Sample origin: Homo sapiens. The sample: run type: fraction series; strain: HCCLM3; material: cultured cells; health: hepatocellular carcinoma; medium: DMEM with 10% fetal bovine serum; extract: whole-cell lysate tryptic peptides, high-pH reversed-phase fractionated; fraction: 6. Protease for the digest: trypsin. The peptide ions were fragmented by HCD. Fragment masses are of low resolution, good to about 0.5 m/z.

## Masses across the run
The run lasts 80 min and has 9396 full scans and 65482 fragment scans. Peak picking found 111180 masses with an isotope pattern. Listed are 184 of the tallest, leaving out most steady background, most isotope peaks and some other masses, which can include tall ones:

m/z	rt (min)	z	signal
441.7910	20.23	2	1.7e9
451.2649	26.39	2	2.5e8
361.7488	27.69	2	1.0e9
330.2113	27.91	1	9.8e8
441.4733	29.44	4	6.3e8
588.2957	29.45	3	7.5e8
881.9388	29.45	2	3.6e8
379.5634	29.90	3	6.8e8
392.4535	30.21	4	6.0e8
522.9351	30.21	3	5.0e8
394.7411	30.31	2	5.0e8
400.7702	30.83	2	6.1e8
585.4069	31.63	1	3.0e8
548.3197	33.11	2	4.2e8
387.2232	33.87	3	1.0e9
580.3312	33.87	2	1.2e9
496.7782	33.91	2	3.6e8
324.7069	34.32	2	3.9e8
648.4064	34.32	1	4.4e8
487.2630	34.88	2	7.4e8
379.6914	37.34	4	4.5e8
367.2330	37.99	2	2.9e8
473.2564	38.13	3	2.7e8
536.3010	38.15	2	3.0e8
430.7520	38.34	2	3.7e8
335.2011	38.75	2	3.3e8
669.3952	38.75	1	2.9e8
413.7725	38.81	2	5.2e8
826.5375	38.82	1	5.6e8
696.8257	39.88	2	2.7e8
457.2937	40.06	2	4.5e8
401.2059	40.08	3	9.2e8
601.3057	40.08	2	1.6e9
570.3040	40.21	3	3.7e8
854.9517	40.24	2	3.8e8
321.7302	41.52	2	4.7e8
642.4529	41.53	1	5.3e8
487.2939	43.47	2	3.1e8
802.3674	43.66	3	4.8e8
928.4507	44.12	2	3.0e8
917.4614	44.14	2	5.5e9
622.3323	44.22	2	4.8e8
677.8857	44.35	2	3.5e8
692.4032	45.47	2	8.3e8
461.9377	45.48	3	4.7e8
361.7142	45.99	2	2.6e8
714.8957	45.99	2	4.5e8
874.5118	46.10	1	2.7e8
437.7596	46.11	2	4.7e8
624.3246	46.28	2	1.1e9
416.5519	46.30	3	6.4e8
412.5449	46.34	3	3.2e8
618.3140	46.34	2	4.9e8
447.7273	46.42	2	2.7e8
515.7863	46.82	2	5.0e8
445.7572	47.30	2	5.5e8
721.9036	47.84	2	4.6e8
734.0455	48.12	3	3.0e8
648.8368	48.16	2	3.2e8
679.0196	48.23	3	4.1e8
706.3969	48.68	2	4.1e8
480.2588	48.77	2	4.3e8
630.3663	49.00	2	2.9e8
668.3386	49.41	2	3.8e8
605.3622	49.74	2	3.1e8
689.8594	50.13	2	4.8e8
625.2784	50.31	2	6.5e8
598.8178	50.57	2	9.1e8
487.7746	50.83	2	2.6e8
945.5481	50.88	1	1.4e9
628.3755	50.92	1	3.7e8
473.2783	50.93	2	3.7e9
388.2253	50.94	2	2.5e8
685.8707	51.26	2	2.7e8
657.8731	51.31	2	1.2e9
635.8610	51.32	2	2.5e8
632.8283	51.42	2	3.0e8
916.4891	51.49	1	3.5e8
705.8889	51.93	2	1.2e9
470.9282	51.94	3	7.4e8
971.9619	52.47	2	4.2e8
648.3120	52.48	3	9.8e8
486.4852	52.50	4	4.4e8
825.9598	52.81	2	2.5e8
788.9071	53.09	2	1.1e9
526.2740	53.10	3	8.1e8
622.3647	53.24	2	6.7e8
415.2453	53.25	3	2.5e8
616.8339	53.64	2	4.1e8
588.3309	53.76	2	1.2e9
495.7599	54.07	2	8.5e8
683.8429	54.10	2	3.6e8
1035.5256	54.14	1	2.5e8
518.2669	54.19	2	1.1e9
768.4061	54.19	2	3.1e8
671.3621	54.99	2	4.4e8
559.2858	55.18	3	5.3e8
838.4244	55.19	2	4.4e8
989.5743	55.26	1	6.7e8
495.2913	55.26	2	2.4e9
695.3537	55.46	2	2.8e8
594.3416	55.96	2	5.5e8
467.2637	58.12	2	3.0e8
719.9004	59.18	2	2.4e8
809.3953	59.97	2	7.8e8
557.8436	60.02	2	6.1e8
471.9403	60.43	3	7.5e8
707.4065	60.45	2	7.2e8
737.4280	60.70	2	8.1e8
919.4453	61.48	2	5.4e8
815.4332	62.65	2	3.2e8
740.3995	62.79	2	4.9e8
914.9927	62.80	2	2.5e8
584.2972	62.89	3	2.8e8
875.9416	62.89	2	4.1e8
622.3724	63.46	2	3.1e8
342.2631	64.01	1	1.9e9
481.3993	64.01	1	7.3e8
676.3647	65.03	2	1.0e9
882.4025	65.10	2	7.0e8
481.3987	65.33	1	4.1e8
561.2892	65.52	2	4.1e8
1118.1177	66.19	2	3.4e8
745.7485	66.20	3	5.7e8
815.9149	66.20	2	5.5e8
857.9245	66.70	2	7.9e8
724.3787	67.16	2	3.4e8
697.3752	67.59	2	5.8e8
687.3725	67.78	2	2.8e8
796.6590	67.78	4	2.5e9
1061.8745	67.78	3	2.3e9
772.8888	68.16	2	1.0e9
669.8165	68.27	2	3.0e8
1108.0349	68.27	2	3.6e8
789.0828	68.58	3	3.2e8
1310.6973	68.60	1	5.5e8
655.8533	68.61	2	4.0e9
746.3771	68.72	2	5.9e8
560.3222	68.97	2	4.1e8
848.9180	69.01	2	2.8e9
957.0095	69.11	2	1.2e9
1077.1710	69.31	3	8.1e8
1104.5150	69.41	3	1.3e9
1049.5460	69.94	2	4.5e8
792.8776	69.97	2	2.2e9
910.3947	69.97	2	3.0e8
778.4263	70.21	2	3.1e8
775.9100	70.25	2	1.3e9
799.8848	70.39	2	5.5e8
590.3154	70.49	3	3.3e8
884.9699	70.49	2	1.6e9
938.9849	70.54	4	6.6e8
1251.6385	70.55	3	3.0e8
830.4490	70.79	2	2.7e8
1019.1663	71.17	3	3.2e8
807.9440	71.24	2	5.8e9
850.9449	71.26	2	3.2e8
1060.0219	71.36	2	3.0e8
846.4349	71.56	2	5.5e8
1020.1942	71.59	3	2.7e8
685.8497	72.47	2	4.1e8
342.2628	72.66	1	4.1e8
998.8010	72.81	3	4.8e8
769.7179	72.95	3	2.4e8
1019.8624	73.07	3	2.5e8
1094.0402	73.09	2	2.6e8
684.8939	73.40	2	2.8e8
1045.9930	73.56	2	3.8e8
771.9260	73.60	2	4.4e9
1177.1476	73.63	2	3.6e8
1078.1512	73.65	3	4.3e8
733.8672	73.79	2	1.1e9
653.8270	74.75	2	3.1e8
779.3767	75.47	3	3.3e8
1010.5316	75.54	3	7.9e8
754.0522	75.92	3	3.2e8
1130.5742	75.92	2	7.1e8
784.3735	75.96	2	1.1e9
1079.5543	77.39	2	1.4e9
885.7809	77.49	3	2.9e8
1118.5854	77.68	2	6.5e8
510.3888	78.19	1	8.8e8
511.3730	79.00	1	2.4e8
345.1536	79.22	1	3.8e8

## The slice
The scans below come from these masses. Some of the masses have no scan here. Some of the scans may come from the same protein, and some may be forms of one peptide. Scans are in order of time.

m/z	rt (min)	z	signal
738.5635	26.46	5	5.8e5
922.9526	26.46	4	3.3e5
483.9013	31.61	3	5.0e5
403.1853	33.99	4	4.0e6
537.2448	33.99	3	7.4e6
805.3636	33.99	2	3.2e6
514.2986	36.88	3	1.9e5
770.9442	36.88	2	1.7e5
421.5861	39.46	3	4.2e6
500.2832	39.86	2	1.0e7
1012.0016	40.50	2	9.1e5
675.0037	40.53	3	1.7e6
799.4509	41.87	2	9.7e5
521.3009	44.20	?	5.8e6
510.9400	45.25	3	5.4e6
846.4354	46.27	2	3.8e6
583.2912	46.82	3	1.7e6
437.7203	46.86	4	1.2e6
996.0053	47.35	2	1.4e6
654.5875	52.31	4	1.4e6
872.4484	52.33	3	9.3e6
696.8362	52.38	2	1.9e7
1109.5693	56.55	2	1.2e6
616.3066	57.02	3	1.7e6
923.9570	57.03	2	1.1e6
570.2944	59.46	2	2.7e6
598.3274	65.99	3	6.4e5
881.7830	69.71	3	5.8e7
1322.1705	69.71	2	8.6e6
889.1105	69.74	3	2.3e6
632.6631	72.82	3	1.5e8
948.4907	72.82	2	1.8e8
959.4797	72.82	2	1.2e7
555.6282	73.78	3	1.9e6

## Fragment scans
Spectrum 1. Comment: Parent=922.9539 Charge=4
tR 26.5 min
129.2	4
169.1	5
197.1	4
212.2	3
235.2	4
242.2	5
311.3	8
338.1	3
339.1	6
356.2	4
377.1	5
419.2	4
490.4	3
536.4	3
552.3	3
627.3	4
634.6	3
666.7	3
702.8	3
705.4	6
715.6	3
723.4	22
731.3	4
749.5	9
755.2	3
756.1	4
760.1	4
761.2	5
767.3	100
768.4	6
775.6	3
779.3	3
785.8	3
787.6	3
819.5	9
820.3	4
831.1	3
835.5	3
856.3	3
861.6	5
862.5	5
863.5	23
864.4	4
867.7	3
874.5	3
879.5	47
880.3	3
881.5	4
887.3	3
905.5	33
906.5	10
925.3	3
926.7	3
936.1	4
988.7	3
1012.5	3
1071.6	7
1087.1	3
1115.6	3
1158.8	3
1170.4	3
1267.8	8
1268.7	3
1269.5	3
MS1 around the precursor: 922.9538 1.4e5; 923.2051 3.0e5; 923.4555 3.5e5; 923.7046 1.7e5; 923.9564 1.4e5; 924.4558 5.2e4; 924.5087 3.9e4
Annotated peaks: {"y4": 419.2, "y5 +A": 490.4, "y6 +H": 627.3, "y10": 1071.6, "y10++": 536.4, "y12 +PV": 1267.8, "y13++ +H": 702.8, "y24+++": 879.5, "b2 +KL": 242.2, "b3 +N": 356.2, "b5 +PV": 552.3, "y12 isotope": 1268.7}
Suggested sequence: KLNPVPGSYPTQSC[+57.0215]HPHLSPSHPVSQTQHASGQK (fairly high)
Source protein: Rhomboid domain-containing protein 2 (RHBDD2, Q6NTF9)

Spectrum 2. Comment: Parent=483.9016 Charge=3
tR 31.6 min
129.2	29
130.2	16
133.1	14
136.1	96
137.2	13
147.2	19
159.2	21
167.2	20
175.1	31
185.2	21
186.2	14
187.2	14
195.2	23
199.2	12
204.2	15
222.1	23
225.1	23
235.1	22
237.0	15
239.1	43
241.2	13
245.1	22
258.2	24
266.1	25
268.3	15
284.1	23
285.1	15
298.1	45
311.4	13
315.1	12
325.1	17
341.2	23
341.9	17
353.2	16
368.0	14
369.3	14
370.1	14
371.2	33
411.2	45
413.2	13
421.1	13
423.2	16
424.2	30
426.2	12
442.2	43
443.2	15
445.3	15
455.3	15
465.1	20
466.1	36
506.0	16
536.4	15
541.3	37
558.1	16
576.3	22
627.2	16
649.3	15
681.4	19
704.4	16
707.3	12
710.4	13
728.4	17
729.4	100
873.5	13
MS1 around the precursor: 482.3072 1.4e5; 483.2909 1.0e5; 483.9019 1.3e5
Annotated peaks: {"y1 +K": 147.2, "y2 +H": 284.1, "y3 +S": 371.2, "y4 +A": 442.2, "y5 +V": 541.3, "y6 +Y": 704.4, "b2 +C[+57.0215]H": 298.1, "b3 +L": 411.2, "b4 +F": 558.1, "b7++ +STY": 455.3, "y2-H2O": 266.1, "y4-H2O": 424.2, "b5-H2O": 627.2, "y3-H2O or y6++": 353.2, "Imm-Y": 136.1, "y4 isotope": 443.2}
Suggested sequence: C[+57.0215]HLFSTYVASHK (high)
Source protein: Golgi resident protein GCP60 (ACBD3, Q9H3P7)

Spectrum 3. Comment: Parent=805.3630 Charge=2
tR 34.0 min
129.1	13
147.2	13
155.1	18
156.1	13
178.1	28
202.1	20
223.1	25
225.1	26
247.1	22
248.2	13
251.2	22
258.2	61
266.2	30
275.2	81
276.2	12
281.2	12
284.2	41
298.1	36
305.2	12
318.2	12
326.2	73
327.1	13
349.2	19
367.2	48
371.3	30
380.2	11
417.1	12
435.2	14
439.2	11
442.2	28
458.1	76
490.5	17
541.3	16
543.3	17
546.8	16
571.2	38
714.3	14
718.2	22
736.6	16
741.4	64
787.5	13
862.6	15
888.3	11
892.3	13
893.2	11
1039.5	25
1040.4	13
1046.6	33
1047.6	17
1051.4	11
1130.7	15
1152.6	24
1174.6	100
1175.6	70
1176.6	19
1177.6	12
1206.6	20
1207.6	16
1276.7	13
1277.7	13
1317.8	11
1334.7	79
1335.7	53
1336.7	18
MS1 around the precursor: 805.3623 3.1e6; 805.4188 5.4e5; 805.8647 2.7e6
Against scan 2, this peptide measures about 160.03 Da heavier. Shared peaks include that scan's y1, y2, y3, y4 and y5. Shifted by that mass: scan 2's b2 to 458.1 (b3 here), b3 to 571.2 (b4 here), b4 to 718.2 (b5 here).
Annotated peaks: {"y1 +K": 147.2, "y2 +H": 284.2, "y3 +S": 371.3, "y4 +A": 442.2, "y5 +V": 541.3, "y8 +STY": 892.3, "y9 +F": 1039.5, "y10 +L": 1152.6, "b3 +C[+57.0215]C[+57.0215]H": 458.1, "b4 +L": 571.2, "b5 +F": 718.2, "y1-H2O": 129.1, "y2-H2O": 266.2, "b7-H2O": 888.3, "b8-H2O": 1051.4, "a4": 543.3, "y9 isotope": 1040.4}
Suggested sequence: C[+57.0215]C[+57.0215]HLFSTYVASHK (fairly high)
Source protein: Golgi resident protein GCP60 (ACBD3, Q9H3P7)

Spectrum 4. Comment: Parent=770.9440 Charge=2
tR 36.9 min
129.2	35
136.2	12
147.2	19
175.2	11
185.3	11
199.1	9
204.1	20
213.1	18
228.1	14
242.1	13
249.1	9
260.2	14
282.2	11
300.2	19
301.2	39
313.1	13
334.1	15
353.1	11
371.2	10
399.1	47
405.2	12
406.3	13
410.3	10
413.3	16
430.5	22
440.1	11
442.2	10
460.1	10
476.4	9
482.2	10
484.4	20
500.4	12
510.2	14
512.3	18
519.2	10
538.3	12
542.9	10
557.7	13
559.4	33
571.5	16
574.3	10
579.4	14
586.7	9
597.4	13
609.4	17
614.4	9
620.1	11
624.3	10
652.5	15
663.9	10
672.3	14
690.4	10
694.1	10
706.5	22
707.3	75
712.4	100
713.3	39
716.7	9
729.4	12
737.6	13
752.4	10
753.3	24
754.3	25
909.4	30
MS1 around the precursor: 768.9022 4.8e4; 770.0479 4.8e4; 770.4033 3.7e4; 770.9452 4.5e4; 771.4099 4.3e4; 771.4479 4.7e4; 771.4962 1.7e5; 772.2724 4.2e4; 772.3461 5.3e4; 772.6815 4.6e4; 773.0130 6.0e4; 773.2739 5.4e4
Annotated peaks: {"y1 +K": 147.2, "y2 +G": 204.1, "y3 +P": 301.2, "y6 +AGA": 500.4, "y7 +A": 571.5, "y11": 909.4, "b3 +YLG": 334.1, "b4 +A": 405.2, "b7 +VKP": 729.4, "y1-H2O": 129.2, "b6-H2O": 614.4, "b7-NH3": 712.4, "a2": 249.1, "a5": 476.4, "b7-NH3 isotope": 713.3}
Suggested sequence: YLGAVKPLAGAAGAPGK (high)
Source protein: E3 SUMO-protein ligase CBX4 (CBX4, O00257)

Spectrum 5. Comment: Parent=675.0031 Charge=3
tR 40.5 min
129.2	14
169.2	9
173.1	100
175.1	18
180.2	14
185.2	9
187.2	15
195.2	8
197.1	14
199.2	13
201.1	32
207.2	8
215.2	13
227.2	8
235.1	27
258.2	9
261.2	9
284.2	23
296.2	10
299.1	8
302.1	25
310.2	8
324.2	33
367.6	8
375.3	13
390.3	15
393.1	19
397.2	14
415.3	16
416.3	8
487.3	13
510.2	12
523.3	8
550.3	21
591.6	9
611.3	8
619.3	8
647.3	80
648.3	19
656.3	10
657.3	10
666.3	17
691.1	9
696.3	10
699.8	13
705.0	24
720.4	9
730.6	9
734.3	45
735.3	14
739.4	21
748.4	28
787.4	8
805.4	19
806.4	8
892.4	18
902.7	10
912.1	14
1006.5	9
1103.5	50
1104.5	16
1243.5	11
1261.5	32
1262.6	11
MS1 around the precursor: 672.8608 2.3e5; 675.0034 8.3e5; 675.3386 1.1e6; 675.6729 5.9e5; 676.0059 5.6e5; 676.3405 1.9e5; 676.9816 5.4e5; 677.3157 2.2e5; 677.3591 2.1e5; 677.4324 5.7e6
Annotated peaks: {"y1 +R": 175.1, "y3 +SQ": 390.3, "y4 +C[+57.0215]": 550.3, "y5 +P": 647.3, "y5++": 324.2, "y6 +S": 734.3, "y6++": 367.6, "y7 +A": 805.4, "y8 +S": 892.4, "y9 +N": 1006.5, "y10 +P": 1103.5, "y12 +GT": 1261.5, "y13++ +H": 699.8, "y14++ +P": 748.4, "y17++ +TLL": 912.1, "b2 +SL": 201.1, "b3 +T": 302.1, "b4 +L": 415.3, "y7-H2O": 787.4, "y14-H2O++": 739.4, "b3-H2O": 284.2, "b4-H2O": 397.2, "a2": 173.1, "y5 isotope": 648.3, "y6 isotope": 735.3, "y7 isotope": 806.4, "y10 isotope": 1104.5, "y12 isotope": 1262.6}
Suggested sequence: SLTLLPHGTPNSASPC[+57.0215]SQR (high)
Source protein: Oxysterol-binding protein-related protein 10 (OSBPL10, Q9BXB5)

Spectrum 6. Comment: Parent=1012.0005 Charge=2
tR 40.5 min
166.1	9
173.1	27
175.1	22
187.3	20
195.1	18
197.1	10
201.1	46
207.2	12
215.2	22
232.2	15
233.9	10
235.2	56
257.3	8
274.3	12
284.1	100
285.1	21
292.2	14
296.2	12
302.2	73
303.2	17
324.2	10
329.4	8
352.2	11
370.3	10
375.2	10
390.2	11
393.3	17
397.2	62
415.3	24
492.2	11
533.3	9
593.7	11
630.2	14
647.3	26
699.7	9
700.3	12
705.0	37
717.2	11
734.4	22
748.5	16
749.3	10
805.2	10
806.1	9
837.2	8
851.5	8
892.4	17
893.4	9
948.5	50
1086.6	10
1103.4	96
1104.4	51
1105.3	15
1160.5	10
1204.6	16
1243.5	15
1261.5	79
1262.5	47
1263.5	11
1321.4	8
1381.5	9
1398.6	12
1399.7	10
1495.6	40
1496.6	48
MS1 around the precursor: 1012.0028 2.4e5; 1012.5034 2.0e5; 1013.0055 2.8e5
Same neutral mass as scan 5, at another charge and at about the same time. Shared peaks include scan 5's y1, y3, y5, y6, y8, y10, y12 and y14++.
Annotated peaks: {"y1 +R": 175.1, "y2 +Q": 303.2, "y3 +S": 390.2, "y5 +PC[+57.0215]": 647.3, "y6 +S": 734.4, "y8 +SA": 892.4, "y10 +PN": 1103.4, "y11 +T": 1204.6, "y12 +G": 1261.5, "y13 +H": 1398.6, "y14 +P": 1495.6, "y14++": 748.5, "b2 +SL": 201.1, "b3 +T": 302.2, "b4 +L": 415.3, "y4-NH3": 533.3, "y5-NH3": 630.2, "y12-H2O": 1243.5, "b3-H2O": 284.1, "b4-H2O": 397.2, "a2": 173.1, "a3": 274.3, "y7 or y15++": 805.2, "y8 isotope": 893.4, "y10 isotope": 1104.4, "y12 isotope": 1262.5, "y13 isotope": 1399.7}
Suggested sequence: SLTLLPHGTPNSASPC[+57.0215]SQR (high)
Source protein: Oxysterol-binding protein-related protein 10 (OSBPL10, Q9BXB5)

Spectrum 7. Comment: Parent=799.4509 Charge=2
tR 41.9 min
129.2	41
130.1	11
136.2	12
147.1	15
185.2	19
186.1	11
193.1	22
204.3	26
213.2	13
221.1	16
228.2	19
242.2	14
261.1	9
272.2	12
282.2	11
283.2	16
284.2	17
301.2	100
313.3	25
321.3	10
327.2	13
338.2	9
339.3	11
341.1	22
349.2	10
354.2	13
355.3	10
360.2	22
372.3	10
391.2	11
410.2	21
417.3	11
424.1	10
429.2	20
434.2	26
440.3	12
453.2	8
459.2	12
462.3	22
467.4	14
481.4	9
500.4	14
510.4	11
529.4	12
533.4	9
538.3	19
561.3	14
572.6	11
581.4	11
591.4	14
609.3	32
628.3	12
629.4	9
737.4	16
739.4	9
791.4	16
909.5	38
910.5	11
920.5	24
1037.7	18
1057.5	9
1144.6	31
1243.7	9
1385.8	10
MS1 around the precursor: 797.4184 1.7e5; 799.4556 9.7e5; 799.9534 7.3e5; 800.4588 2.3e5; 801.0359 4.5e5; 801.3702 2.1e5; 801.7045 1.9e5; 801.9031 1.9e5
Compared with scan 4, this peptide measures about 57.01 Da heavier. Shared peaks include that scan's y1, y2, y3, y6 and y11. Moved by the same mass: scan 4's b3 to 391.2 (b4 here), b4 to 462.3 (b5 here), y7 to 628.3 (y8 here).
Annotated peaks: {"y1 +K": 147.1, "y2 +G": 204.3, "y3 +P": 301.2, "y4 +A": 372.3, "y5 +G": 429.2, "y6 +A": 500.4, "y8 +GA": 628.3, "y11 +PLA": 909.5, "y12 +K": 1037.7, "b2 +GY": 221.1, "b4 +LG": 391.2, "b5 +A": 462.3, "b6 +V": 561.3, "y1-H2O": 129.2, "y3-H2O": 283.2, "y3-NH3": 284.2, "y4-H2O": 354.2, "a2": 193.1, "a5": 434.2, "a6": 533.4, "Imm-Y": 136.2, "y11 isotope": 910.5}
Suggested sequence: GYLGAVKPLAGAAGAPGK (high)
Source protein: E3 SUMO-protein ligase CBX4 (CBX4, O00257)

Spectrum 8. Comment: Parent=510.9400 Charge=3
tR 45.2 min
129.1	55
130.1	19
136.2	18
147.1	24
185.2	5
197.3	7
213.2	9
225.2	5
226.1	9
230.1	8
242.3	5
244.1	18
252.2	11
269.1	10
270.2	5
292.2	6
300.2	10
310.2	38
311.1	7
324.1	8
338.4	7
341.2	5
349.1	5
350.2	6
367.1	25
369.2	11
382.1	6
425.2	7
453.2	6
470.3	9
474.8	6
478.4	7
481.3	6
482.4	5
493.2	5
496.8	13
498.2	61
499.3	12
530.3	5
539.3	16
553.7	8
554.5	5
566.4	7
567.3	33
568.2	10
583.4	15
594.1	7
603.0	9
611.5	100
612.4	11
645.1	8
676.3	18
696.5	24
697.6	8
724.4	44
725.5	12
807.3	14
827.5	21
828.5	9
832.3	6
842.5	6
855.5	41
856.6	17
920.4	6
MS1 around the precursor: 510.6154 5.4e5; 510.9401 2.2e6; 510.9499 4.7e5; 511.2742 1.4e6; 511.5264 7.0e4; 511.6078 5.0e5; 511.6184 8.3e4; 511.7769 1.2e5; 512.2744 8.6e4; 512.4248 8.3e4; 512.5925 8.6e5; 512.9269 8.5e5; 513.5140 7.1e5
Annotated peaks: {"y1 +K": 147.1, "y2 +Y": 310.2, "y3 +D": 425.2, "y3++": 213.2, "y4 +N": 539.3, "y5 +H": 676.3, "y6 +M": 807.3, "y7 +L": 920.4, "b3 +RLV": 369.2, "b3++": 185.2, "b4 +E": 498.2, "b6 +LL": 724.4, "b7 +M": 855.5, "b8++ +H": 496.8, "b9++ +N": 553.7, "y2-H2O": 292.2, "b2-H2O": 252.2, "b4-NH3": 481.3, "a2": 242.3, "a3": 341.2, "a4": 470.3, "a5": 583.4, "a1 or y1-H2O": 129.1, "b10++ or b5": 611.5, "b4 isotope": 499.3, "b6 isotope": 725.5, "b7 isotope": 856.6}
Suggested sequence: RLVELLMHNDYK (high)
Source protein: Importin subunit alpha-7 (KPNA6, O60684) (or a close relative)

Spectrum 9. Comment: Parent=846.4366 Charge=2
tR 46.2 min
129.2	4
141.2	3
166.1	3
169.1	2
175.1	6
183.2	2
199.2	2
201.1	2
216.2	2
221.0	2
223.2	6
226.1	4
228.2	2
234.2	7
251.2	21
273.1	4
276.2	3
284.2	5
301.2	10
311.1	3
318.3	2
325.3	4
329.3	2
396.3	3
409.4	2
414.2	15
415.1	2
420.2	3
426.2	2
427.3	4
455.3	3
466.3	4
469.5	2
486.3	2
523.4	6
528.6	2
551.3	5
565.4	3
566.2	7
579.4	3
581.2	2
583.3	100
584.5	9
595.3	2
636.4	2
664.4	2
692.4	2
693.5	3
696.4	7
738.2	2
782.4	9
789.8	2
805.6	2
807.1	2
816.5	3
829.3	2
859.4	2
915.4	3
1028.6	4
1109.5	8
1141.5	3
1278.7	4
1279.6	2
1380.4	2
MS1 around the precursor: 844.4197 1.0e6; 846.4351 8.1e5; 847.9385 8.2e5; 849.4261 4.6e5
Annotated peaks: {"y1 +R": 175.1, "y2 +T": 276.2, "y4 +PL": 486.3, "y5 +P": 583.3, "y9": 1028.6, "y10 +L": 1141.5, "y11 +H": 1278.7, "b2 +LH": 251.2, "b3 +Y": 414.2, "b4 +H": 551.3, "b5 +L": 664.4, "b9": 1109.5, "y5-H2O": 565.4, "y5-NH3": 566.2, "b3-H2O": 396.3, "a2": 223.2, "a4": 523.4, "a5": 636.4, "b3 isotope": 415.1, "y11 isotope": 1279.6}
Suggested sequence: LHYHLGC[+57.0215]LDPPLTR (high)
Source protein: PHD finger protein 14 (PHF14, O94880)

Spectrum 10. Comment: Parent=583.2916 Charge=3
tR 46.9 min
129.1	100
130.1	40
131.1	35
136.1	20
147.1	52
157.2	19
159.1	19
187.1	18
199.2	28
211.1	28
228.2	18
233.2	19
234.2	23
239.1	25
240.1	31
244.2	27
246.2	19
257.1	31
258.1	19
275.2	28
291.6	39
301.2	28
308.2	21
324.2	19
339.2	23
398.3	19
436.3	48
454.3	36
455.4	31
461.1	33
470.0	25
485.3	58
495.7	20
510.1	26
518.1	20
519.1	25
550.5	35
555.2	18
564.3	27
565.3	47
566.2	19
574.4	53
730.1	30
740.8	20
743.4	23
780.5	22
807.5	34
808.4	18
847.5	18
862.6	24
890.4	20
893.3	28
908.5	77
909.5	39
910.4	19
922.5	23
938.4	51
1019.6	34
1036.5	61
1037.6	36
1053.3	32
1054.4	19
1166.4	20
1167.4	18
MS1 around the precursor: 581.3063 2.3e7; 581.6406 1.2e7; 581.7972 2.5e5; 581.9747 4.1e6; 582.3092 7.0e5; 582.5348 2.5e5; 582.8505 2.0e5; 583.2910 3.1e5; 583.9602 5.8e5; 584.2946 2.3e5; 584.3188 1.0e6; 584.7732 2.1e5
Annotated peaks: {"y1 +K": 147.1, "y2 +K": 275.2, "y4 +PL": 485.3, "y5++ +P": 291.6, "b4": 574.4, "b7 +FGC[+57.0215]": 938.4, "b7++": 470.0, "b9 +LD": 1166.4, "y1-H2O": 129.1, "y2-H2O": 257.1, "y5-H2O": 564.3, "a2": 246.2, "Imm-Y": 136.1, "b9 isotope": 1167.4}
Suggested sequence: LC[+57.0215]YHFGC[+57.0215]LDPPLKK (fairly high)
Source protein: PHD finger protein 14 (PHF14, O94880)

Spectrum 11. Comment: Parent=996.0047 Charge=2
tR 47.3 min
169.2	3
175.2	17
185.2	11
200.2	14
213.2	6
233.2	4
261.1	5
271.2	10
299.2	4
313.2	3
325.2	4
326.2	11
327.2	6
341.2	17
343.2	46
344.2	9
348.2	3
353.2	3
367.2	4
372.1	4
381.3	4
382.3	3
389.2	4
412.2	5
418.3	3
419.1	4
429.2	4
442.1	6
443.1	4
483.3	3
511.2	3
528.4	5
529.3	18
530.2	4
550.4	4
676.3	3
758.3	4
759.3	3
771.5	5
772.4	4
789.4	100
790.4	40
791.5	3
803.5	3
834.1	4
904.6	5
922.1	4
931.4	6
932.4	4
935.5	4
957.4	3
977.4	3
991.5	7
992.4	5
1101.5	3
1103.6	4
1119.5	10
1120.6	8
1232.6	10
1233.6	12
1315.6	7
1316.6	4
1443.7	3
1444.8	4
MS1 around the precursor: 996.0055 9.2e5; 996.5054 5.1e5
Annotated peaks: -
Suggested sequence: none found

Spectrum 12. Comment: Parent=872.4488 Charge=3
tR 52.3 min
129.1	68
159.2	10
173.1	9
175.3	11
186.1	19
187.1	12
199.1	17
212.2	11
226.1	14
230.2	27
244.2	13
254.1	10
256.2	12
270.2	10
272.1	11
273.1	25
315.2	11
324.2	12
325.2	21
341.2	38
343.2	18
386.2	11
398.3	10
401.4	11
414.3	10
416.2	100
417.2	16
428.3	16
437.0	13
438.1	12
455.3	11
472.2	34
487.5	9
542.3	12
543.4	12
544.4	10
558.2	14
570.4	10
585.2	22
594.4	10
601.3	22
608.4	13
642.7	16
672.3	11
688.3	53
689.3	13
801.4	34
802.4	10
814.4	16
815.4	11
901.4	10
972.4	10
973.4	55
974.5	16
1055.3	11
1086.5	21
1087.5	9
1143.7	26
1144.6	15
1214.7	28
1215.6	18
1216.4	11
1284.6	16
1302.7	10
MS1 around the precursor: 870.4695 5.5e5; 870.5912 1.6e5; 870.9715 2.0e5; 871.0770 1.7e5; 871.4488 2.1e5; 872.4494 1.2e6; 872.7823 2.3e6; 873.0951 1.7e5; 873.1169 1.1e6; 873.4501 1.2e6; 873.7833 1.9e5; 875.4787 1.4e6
Annotated peaks: {"y4": 416.2, "y6 +GK": 601.3, "y7 +S": 688.3, "y8 +I": 801.4, "y8++": 401.4, "y10 +TA": 973.4, "y10++": 487.5, "y12 +GI": 1143.7, "y13 +A": 1214.7, "b2 +TK": 230.2, "b4 +PQ": 455.3, "b5 +D": 570.4, "b7 +MI": 814.4, "b9 +SA": 972.4, "b13": 1302.7, "y1-H2O": 129.1, "y2-H2O": 244.2, "b2-H2O": 212.2, "b13-H2O": 1284.6, "a5": 542.3, "b8 or y20++": 901.4, "b11 or y11": 1086.5, "y4 isotope": 417.2, "y7 isotope": 689.3, "y8 isotope": 802.4, "b7 isotope": 815.4, "y10 isotope": 974.5, "y12 isotope": 1144.6}
Suggested sequence: TKPQDMISAGGESVAGITAISGKPGDK (high)
Source protein: Isoform 5 of Calpastatin (CAST, P20810-5) (or a close relative)

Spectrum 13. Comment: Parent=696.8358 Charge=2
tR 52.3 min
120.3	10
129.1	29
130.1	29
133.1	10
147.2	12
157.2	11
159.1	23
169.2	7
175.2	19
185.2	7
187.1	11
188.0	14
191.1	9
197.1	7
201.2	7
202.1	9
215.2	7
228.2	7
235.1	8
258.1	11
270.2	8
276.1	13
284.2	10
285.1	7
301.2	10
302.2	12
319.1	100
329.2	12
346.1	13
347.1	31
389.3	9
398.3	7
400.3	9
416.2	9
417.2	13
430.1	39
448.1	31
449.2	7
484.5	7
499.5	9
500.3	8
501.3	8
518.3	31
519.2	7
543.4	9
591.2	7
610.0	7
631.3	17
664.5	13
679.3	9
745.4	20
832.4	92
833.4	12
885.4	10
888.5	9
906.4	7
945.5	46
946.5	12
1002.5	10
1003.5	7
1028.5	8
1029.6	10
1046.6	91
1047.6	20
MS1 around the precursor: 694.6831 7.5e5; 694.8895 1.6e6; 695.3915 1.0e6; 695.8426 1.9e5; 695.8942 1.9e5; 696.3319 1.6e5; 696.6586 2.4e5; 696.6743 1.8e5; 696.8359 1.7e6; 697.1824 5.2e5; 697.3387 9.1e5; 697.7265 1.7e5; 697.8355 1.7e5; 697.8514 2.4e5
Annotated peaks: {"y1 +R": 175.2, "y3 +GN": 346.1, "y4 +A": 417.2, "y5 +T": 518.3, "y6 +I": 631.3, "y7 +N": 745.4, "y8 +S": 832.4, "y9 +I": 945.5, "y10 +T": 1046.6, "b2 +C[+57.0215]W": 347.1, "b3 +T": 448.1, "y1-H2O": 157.2, "y4-NH3": 400.3, "y10-H2O": 1028.5, "b3-H2O": 430.1, "a1": 133.1, "a2": 319.1, "y3-NH3 or b2-H2O": 329.2, "y10-NH3 or b9-H2O": 1029.6, "Imm-W": 159.1, "b3 isotope": 449.2, "y5 isotope": 519.2, "y8 isotope": 833.4, "y9 isotope": 946.5, "y10 isotope": 1047.6}
Suggested sequence: C[+57.0215]WTISNITAGNR (high)
Source protein: Importin subunit alpha-7 (KPNA6, O60684) (or a close relative)

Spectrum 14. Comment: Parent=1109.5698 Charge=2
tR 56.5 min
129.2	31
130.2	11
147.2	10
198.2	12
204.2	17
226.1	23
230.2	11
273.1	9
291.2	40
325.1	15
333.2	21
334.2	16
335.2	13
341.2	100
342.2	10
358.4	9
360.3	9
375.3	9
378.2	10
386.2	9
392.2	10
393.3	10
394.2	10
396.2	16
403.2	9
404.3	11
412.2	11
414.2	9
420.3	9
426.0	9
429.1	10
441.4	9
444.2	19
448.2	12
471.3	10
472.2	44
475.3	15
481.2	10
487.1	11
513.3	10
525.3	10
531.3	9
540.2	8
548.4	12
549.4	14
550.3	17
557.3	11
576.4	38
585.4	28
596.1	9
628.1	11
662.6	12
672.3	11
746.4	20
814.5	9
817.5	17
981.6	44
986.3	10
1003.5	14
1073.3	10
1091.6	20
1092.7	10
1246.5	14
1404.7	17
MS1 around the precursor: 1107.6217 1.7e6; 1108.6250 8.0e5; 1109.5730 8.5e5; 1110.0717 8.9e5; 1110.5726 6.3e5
Relative to scan 12, the neutral mass is about 397.20 Da lighter. Shared peaks include that scan's b2 and b7. Shifted by that mass: scan 12's y6 to 204.2 (y2 here), y7 to 291.2 (y3 here), y8 to 404.3 (y4 here), y10 to 576.4 (y6 here), y12 to 746.4 (y8 here).
Annotated peaks: {"y1 +K": 147.2, "y2 +G": 204.2, "y3 +S": 291.2, "y4 +I": 404.3, "y5 +A": 475.3, "y6 +T": 576.4, "y8 +GI": 746.4, "y9 +A": 817.5, "y11 +SV": 1003.5, "y14 +GGE": 1246.5, "y16 +SA": 1404.7, "b2 +TK": 230.2, "b7": 814.5, "y1-H2O": 129.2, "y3-H2O": 273.1, "y4-H2O": 386.2}
Suggested sequence: TKPQDMISAGGESVAGITAISGK (high)
Source protein: Isoform 5 of Calpastatin (CAST, P20810-5) (or a close relative)

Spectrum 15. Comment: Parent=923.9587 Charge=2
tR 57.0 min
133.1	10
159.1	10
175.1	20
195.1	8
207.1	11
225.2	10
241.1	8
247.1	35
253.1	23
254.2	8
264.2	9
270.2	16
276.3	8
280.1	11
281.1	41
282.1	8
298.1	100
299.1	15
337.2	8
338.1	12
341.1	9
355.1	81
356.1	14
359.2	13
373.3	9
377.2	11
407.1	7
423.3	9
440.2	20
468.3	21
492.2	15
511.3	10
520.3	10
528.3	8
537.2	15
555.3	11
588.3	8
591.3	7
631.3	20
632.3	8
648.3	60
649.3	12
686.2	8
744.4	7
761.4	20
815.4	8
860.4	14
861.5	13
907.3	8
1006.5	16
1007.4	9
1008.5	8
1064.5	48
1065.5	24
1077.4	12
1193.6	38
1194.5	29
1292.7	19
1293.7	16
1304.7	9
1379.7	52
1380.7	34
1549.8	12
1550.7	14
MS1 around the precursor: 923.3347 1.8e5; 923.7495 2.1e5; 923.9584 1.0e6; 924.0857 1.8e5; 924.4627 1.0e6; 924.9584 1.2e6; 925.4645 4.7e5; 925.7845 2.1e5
Annotated peaks: {"y1 +R": 175.1, "y2 +T": 276.3, "y3 +T": 377.2, "y6 +PSS": 648.3, "y7 +L": 761.4, "y8 +V": 860.4, "y10 +GF": 1064.5, "y11 +E": 1193.6, "y12 +V": 1292.7, "y13 +S": 1379.7, "y15 +GL": 1549.8, "b2 +C[+57.0215]H": 298.1, "b3 +G": 355.1, "b4 +L": 468.3, "b5 +S": 555.3, "y3-H2O": 359.2, "y6-NH3": 631.3, "y7-NH3": 744.4, "y11-H2O++": 588.3, "b2-H2O": 280.1, "b3-H2O": 337.2, "b3-NH3": 338.1, "b5-H2O": 537.2, "b11-H2O++": 591.3, "a1": 133.1, "a2": 270.2, "a4": 440.2, "b3 isotope": 356.1, "y6-NH3 isotope": 632.3, "y6 isotope": 649.3, "y10 isotope": 1065.5, "y11 isotope": 1194.5, "y12 isotope": 1293.7, "y13 isotope": 1380.7, "y15 isotope": 1550.7}
Suggested sequence: C[+57.0215]HGLSVEGFVLPSSTTR (high)
Source protein: Phosphorylase b kinase regulatory subunit alpha, skeletal muscle isoform (PHKA1, P46020)

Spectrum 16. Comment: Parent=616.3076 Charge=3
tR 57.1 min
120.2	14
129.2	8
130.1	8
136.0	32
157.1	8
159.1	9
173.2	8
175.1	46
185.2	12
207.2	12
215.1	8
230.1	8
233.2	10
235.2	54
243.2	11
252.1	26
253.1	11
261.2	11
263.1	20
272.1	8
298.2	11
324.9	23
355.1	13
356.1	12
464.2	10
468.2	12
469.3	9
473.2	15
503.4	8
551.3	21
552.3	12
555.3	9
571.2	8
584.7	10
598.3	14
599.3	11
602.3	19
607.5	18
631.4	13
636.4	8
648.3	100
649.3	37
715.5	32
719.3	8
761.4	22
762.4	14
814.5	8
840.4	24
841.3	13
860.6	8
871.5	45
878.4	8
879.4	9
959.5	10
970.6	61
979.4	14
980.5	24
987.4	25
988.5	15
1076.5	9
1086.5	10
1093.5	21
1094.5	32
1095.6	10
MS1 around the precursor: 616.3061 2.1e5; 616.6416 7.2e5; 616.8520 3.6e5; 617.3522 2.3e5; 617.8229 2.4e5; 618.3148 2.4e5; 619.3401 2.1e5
The same neutral mass as scan 15, at another charge and at about the same time. Shared peaks include that scan's b2, b3, b4, b5, y1, y6, y7 and y8.
Annotated peaks: {"y1 +R": 175.1, "y4 +STT": 464.2, "y5 +S": 551.3, "y6 +P": 648.3, "y7 +L": 761.4, "y8 +V": 860.6, "b2 +C[+57.0215]H": 298.2, "b3 +G": 355.1, "b4 +L": 468.2, "b5 +S": 555.3, "b8 +VEG": 840.4, "b9 +F": 987.4, "b10 +V": 1086.5, "y1-H2O": 157.1, "b6-H2O": 636.4, "y6 isotope": 649.3, "b8 isotope": 841.3, "b9 isotope": 988.5}
Suggested sequence: C[+57.0215]HGLSVEGFVLPSSTTR (high)
Source protein: Phosphorylase b kinase regulatory subunit alpha, skeletal muscle isoform (PHKA1, P46020)

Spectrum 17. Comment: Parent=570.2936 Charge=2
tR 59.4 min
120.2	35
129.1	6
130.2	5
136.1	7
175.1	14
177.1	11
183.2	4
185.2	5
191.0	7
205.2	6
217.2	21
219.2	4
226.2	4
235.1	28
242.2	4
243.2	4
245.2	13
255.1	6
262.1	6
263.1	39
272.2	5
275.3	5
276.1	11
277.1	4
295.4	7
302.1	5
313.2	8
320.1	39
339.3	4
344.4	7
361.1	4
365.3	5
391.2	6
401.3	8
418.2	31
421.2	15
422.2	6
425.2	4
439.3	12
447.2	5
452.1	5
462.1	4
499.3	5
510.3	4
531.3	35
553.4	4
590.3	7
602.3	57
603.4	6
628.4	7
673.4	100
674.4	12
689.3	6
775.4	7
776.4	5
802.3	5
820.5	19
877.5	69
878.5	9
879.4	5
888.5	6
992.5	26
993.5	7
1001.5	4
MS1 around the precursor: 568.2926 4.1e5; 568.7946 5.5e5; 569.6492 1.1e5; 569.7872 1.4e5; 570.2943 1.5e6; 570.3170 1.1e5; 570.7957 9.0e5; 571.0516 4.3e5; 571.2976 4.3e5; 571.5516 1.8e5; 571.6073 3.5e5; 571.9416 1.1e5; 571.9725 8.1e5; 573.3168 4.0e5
Annotated peaks: {"y1 +R": 175.1, "y2 +S": 262.1, "y3 +V": 361.1, "y4 +G": 418.2, "y5 +L": 531.3, "y6 +A": 602.3, "y7 +A": 673.4, "y8 +F": 820.5, "y9 +G": 877.5, "y10 +D": 992.5, "b2 +FD": 263.1, "b3 +G": 320.1, "y4-NH3": 401.3, "b3-H2O": 302.1, "a2": 235.1, "y2-NH3 or b2-H2O": 245.2, "y9++ or a4": 439.3, "y6 isotope": 603.4, "y7 isotope": 674.4, "y10 isotope": 993.5}
Suggested sequence: FDGFAALGVSR (high)
Source protein: EH domain-binding protein 1-like protein 1 (EHBP1L1, Q8N3D4)

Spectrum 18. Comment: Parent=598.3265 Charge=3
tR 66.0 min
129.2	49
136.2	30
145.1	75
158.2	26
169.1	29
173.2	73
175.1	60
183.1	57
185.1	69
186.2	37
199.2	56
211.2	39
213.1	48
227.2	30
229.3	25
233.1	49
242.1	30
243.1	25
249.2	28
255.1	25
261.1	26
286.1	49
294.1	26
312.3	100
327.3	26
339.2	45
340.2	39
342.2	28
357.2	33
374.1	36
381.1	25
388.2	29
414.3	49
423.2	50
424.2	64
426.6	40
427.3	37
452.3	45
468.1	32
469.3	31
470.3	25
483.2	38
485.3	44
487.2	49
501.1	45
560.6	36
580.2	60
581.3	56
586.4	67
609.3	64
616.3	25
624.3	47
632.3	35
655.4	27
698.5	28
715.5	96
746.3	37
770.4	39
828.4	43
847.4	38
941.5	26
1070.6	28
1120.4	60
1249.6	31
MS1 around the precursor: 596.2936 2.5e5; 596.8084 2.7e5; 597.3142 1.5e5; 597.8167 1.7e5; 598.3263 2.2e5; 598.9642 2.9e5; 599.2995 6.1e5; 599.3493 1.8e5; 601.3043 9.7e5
Annotated peaks: {"y1 +R": 175.1, "y3 +QA": 374.1, "y5 +VL": 586.4, "y5++": 294.1, "y6 +E": 715.5, "y7 +L": 828.4, "y8 +L": 941.5, "y9 +E": 1070.6, "b5": 624.3, "b7++ +VE": 426.6, "b8++ +L": 483.2, "y1-NH3": 158.2, "y4 or b4": 487.2}
Suggested sequence: KDWGHVELLEVLQAR (high)
Source protein: DNA-directed RNA polymerase, mitochondrial (POLRMT, O00411)

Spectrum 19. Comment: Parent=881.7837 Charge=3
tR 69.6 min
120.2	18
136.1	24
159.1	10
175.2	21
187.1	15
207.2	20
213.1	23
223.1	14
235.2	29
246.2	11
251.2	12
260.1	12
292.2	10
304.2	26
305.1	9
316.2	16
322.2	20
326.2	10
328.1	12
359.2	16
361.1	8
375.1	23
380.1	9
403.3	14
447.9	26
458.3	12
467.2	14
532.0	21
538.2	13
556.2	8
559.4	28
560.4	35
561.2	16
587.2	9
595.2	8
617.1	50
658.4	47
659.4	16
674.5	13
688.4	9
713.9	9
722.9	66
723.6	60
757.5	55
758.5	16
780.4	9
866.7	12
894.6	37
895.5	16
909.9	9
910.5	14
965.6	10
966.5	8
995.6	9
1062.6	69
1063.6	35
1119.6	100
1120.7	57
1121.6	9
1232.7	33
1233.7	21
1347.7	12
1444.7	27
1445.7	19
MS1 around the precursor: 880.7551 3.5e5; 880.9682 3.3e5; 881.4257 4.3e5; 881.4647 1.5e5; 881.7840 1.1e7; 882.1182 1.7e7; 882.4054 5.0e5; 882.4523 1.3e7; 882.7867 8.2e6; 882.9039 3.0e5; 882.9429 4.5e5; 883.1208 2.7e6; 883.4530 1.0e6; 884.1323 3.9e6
Annotated peaks: {"y1 +R": 175.2, "y2 +A": 246.2, "y3 +I": 359.2, "y4 +V": 458.3, "y5 +T": 559.4, "y6 +V": 658.4, "y7 +V": 757.5, "y8 +H": 894.6, "y8++": 447.9, "y9 +A": 965.6, "y10 +P": 1062.6, "y10++": 532.0, "y11 +G": 1119.6, "y11++": 560.4, "y12 +L": 1232.7, "y12++": 617.1, "y13 +D": 1347.7, "y13++": 674.5, "y14 +P": 1444.7, "y14++": 722.9, "y15++ +D": 780.4, "y18++ +SGD": 909.9, "b2 +VS": 187.1, "y14-H2O++": 713.9, "b3-H2O": 316.2, "b4-H2O": 403.3, "a2": 159.1, "a5": 556.2, "y17++ or b18-H2O++": 866.7, "Imm-Y": 136.1, "y6 isotope": 659.4, "y7 isotope": 758.5, "y8 isotope": 895.5, "y10 isotope": 1063.6, "y11 isotope": 1120.7, "y12 isotope": 1233.7, "y14 isotope": 1445.7}
Suggested sequence: VSFSYAGLSGDDPDLGPAHVVTVIAR (high)
Source protein: Transmembrane protein 43 (TMEM43, Q9BTV4)

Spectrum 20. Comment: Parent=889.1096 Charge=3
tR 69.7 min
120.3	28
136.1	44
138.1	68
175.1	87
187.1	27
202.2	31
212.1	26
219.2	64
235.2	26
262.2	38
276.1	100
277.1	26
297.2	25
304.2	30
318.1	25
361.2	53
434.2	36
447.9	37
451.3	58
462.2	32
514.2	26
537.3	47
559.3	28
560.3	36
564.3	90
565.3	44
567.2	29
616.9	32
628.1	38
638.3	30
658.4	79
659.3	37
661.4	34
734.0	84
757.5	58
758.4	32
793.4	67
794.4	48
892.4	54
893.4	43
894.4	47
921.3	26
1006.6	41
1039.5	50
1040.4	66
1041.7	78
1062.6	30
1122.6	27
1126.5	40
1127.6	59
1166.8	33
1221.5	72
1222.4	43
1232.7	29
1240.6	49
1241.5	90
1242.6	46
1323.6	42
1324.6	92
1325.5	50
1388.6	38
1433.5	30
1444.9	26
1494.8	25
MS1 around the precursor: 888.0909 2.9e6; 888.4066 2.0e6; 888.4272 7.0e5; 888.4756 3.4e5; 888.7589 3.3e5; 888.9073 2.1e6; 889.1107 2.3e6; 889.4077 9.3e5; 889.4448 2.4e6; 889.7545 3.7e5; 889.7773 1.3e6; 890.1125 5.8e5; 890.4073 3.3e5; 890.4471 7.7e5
Compared with scan 19, this peptide measures about 21.98 Da heavier. The peaks in common include that scan's y6, y7, y8, y8++, y10, y12, y12++ and y14. Shifted by that mass, divided by the ion's charge: scan 19's y18++ to 921.3.
Annotated peaks: {"y1 +R": 175.1, "y5": 559.3, "y6 +V": 658.4, "y7 +V": 757.5, "y8 +H": 894.4, "y8++": 447.9, "y10 +PA": 1062.6, "y12 +LG": 1232.7, "y12++": 616.9, "y14 +PD": 1444.9, "y18++": 921.3, "y21++ +AGL": 1041.7, "y23++ +SY": 1166.8, "y24++ +F": 1240.6, "b2 +VS": 187.1, "b12": 1221.5, "b14 +PD": 1433.5, "b5-NH3": 567.2, "b16-H2O++": 793.4, "Imm-Y": 136.1, "y6 isotope": 659.3, "y7 isotope": 758.4, "b12 isotope": 1222.4}
Suggested sequence: VSFSYAGLSGDDPDLGPAHVVTVIAR and a sodium ion in place of a proton (+21.982 Da), position not fixed by the fragments (fairly high)
Source protein: Transmembrane protein 43 (TMEM43, Q9BTV4)

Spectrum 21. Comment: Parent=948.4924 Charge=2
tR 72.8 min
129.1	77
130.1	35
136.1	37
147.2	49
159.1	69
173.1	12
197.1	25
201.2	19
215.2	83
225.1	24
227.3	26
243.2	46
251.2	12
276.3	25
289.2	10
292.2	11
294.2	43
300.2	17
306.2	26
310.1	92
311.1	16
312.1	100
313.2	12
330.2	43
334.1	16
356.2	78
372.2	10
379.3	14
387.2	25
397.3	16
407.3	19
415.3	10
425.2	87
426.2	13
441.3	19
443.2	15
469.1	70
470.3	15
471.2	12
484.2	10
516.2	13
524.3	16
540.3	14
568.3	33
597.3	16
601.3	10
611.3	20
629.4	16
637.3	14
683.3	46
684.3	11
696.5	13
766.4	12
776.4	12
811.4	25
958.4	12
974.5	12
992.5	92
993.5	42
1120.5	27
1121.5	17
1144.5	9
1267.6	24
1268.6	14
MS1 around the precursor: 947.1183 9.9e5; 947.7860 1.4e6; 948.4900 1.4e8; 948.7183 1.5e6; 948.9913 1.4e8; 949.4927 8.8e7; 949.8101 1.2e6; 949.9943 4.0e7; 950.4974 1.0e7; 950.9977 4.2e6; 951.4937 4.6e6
Annotated peaks: {"y1 +K": 147.2, "y2 +Y": 310.1, "y3 +D": 425.2, "y4 +V": 524.3, "y5 +L": 637.3, "y6 +E": 766.4, "y8 +PE": 992.5, "y9 +K": 1120.5, "y10 +F": 1267.6, "b2 +EI": 243.2, "b3 +S": 330.2, "b4 +L": 443.2, "b5 +W": 629.4, "b6 +F": 776.4, "y1-H2O": 129.1, "y2-H2O": 292.2, "y3-H2O": 407.3, "y8-H2O": 974.5, "b2-H2O": 225.1, "b3-H2O": 312.1, "b5-H2O": 611.3, "a2": 215.2, "a4": 415.3, "a5": 601.3, "Imm-Y": 136.1, "Imm-W": 159.1, "y3 isotope": 426.2, "y8 isotope": 993.5, "y9 isotope": 1121.5, "y10 isotope": 1268.6}
Suggested sequence: EISLWFKPEELVDYK (high)
Source protein: Nucleoside diphosphate kinase B (NME2, P22392)

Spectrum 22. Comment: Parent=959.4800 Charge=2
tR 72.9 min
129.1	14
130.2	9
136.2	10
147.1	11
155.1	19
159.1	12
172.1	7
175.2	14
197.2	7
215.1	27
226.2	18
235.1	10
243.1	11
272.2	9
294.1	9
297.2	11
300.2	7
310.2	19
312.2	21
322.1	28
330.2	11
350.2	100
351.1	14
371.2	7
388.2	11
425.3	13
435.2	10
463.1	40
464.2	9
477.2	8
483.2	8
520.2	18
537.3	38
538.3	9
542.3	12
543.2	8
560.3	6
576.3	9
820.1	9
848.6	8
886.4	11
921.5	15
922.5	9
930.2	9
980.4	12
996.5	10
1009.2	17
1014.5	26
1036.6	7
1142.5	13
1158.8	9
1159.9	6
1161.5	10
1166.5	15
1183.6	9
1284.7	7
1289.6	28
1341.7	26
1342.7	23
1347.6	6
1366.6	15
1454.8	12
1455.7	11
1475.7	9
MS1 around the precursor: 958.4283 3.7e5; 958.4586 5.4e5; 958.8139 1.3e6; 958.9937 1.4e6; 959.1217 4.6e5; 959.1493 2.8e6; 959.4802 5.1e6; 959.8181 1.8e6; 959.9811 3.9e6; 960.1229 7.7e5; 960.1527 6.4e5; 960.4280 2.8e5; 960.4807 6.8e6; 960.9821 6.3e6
Compared with scan 21, the neutral mass is about 21.98 Da heavier. Recurring here: that scan's b2, b3, y1 and y2. Shifted by that mass: scan 21's y8 to 1014.5, y9 to 1142.5, y10 to 1289.6.
Annotated peaks: {"y1 +K": 147.1, "y2 +Y": 310.2, "y8": 1014.5, "y9 +K": 1142.5, "y10 +F": 1289.6, "y11 +W": 1475.7, "b2 +EI": 243.1, "b3 +S": 330.2, "y1-H2O": 129.1, "y8-H2O": 996.5, "b2-NH3": 226.2, "b3-H2O": 312.2, "a2": 215.1, "b4-H2O or y3": 425.3, "Imm-Y": 136.2, "Imm-W": 159.1}
Suggested sequence: EISLWFKPEELVDYK with a sodium ion in place of a proton (+21.982 Da); the site is not settled (fairly high)
Source protein: Nucleoside diphosphate kinase B (NME2, P22392)

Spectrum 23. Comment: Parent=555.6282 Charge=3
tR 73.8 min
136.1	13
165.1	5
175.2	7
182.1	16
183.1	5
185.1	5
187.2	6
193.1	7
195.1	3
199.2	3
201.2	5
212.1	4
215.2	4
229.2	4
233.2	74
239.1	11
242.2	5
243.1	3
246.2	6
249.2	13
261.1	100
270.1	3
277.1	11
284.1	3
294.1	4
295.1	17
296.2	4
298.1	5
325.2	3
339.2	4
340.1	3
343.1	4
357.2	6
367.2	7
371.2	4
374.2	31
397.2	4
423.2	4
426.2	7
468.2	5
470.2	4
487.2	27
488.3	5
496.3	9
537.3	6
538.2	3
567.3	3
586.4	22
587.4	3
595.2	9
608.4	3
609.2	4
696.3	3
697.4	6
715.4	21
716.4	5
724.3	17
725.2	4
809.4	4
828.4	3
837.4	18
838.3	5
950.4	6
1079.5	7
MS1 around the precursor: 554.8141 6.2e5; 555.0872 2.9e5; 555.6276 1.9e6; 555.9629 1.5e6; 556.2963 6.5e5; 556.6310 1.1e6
Against scan 18, this peptide measures about 128.09 Da lighter. The peaks in common include that scan's y1, y3, y5, y6 and y7. Shifted by that mass: scan 18's b5 to 496.3 (b4 here).
Annotated peaks: {"y1 +R": 175.2, "y2 +A": 246.2, "y3 +Q": 374.2, "y4 +L": 487.2, "y5 +V": 586.4, "y6 +E": 715.4, "y7 +L": 828.4, "b4": 496.3, "b5 +V": 595.2, "b5++": 298.1, "b6 +E": 724.3, "b7 +L": 837.4, "b8 +L": 950.4, "b9 +E": 1079.5, "y3-NH3": 357.2, "y4-NH3": 470.2, "y6-H2O": 697.4, "b2-H2O": 284.1, "a4": 468.2, "a5": 567.3, "y4 isotope": 488.3, "y5 isotope": 587.4, "y6 isotope": 716.4, "b6 isotope": 725.2, "b7 isotope": 838.3}
Suggested sequence: DWGHVELLEVLQAR (high)
Source protein: DNA-directed RNA polymerase, mitochondrial (POLRMT, O00411)

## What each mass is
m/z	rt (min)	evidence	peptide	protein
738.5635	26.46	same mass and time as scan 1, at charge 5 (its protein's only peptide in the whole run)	KLNPVPGSYPTQSC[+57.0215]HPHLSPSHPVSQTQHASGQK	RHBDD2 (rests on one peptide)
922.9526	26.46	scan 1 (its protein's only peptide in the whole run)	KLNPVPGSYPTQSC[+57.0215]HPHLSPSHPVSQTQHASGQK	RHBDD2 (rests on one peptide)
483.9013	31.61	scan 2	C[+57.0215]HLFSTYVASHK	ACBD3
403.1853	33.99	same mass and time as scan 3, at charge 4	C[+57.0215]C[+57.0215]HLFSTYVASHK	ACBD3
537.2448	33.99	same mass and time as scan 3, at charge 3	C[+57.0215]C[+57.0215]HLFSTYVASHK	ACBD3
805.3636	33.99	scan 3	C[+57.0215]C[+57.0215]HLFSTYVASHK	ACBD3
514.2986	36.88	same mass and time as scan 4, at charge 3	YLGAVKPLAGAAGAPGK	CBX4
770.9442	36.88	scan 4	YLGAVKPLAGAAGAPGK	CBX4
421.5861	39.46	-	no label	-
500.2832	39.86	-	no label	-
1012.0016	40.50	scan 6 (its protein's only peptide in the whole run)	SLTLLPHGTPNSASPC[+57.0215]SQR	OSBPL10 (rests on one peptide)
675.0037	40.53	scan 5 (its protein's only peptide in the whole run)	SLTLLPHGTPNSASPC[+57.0215]SQR	OSBPL10 (rests on one peptide)
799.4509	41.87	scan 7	GYLGAVKPLAGAAGAPGK	CBX4
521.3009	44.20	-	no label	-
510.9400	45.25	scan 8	RLVELLMHNDYK	KPNA6 (or a close relative)
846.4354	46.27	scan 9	LHYHLGC[+57.0215]LDPPLTR	PHF14
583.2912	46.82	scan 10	LC[+57.0215]YHFGC[+57.0215]LDPPLKK	PHF14
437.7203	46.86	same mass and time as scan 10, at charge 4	LC[+57.0215]YHFGC[+57.0215]LDPPLKK	PHF14
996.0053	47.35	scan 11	no label	-
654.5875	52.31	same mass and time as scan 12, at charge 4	TKPQDMISAGGESVAGITAISGKPGDK	CAST (or a close relative)
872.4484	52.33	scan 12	TKPQDMISAGGESVAGITAISGKPGDK	CAST (or a close relative)
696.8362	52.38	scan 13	C[+57.0215]WTISNITAGNR	KPNA6 (or a close relative)
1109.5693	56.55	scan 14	TKPQDMISAGGESVAGITAISGK	CAST (or a close relative)
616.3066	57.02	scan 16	C[+57.0215]HGLSVEGFVLPSSTTR	PHKA1
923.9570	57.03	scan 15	C[+57.0215]HGLSVEGFVLPSSTTR	PHKA1
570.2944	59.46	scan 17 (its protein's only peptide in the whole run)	FDGFAALGVSR	EHBP1L1 (rests on one peptide)
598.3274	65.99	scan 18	KDWGHVELLEVLQAR	POLRMT
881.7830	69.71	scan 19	VSFSYAGLSGDDPDLGPAHVVTVIAR	TMEM43
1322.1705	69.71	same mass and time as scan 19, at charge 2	VSFSYAGLSGDDPDLGPAHVVTVIAR	TMEM43
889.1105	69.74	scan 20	VSFSYAGLSGDDPDLGPAHVVTVIAR, carrying a sodium ion in place of a proton (+21.982 Da) at an undetermined site	TMEM43
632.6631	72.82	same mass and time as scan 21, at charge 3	EISLWFKPEELVDYK	NME2
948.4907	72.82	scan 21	EISLWFKPEELVDYK	NME2
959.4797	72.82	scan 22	EISLWFKPEELVDYK plus a sodium ion in place of a proton (+21.982 Da), site not determined	NME2
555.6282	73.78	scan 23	DWGHVELLEVLQAR	POLRMT

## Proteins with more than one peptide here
- Scans 2 and 3: 2 peptides of Golgi resident protein GCP60 (ACBD3, Q9H3P7). These scans cover residues 168-180 of its 528 residues.
- Scans 4 and 7: 2 peptides of E3 SUMO-protein ligase CBX4 (CBX4, O00257). These scans cover residues 206-223 of its 560 residues.
- Scans 8 and 13: 2 peptides of Importin subunit alpha-7 (KPNA6, O60684). These scans cover residues 298-309 and 357-368 of its 536 residues. Each could also come from a close relative.
- Scans 9 and 10: 2 peptides of PHD finger protein 14 (PHF14, O94880). These scans cover residues 748-761 and 891-904 of its 948 residues.
- Scans 12 and 14: 2 peptides of Isoform 5 of Calpastatin (CAST, P20810-5). These scans cover residues 162-188 of its 756 residues. Each could also come from a close relative.
- Scans 18 and 23: 2 peptides of DNA-directed RNA polymerase, mitochondrial (POLRMT, O00411). These scans cover residues 55-69 of its 1230 residues.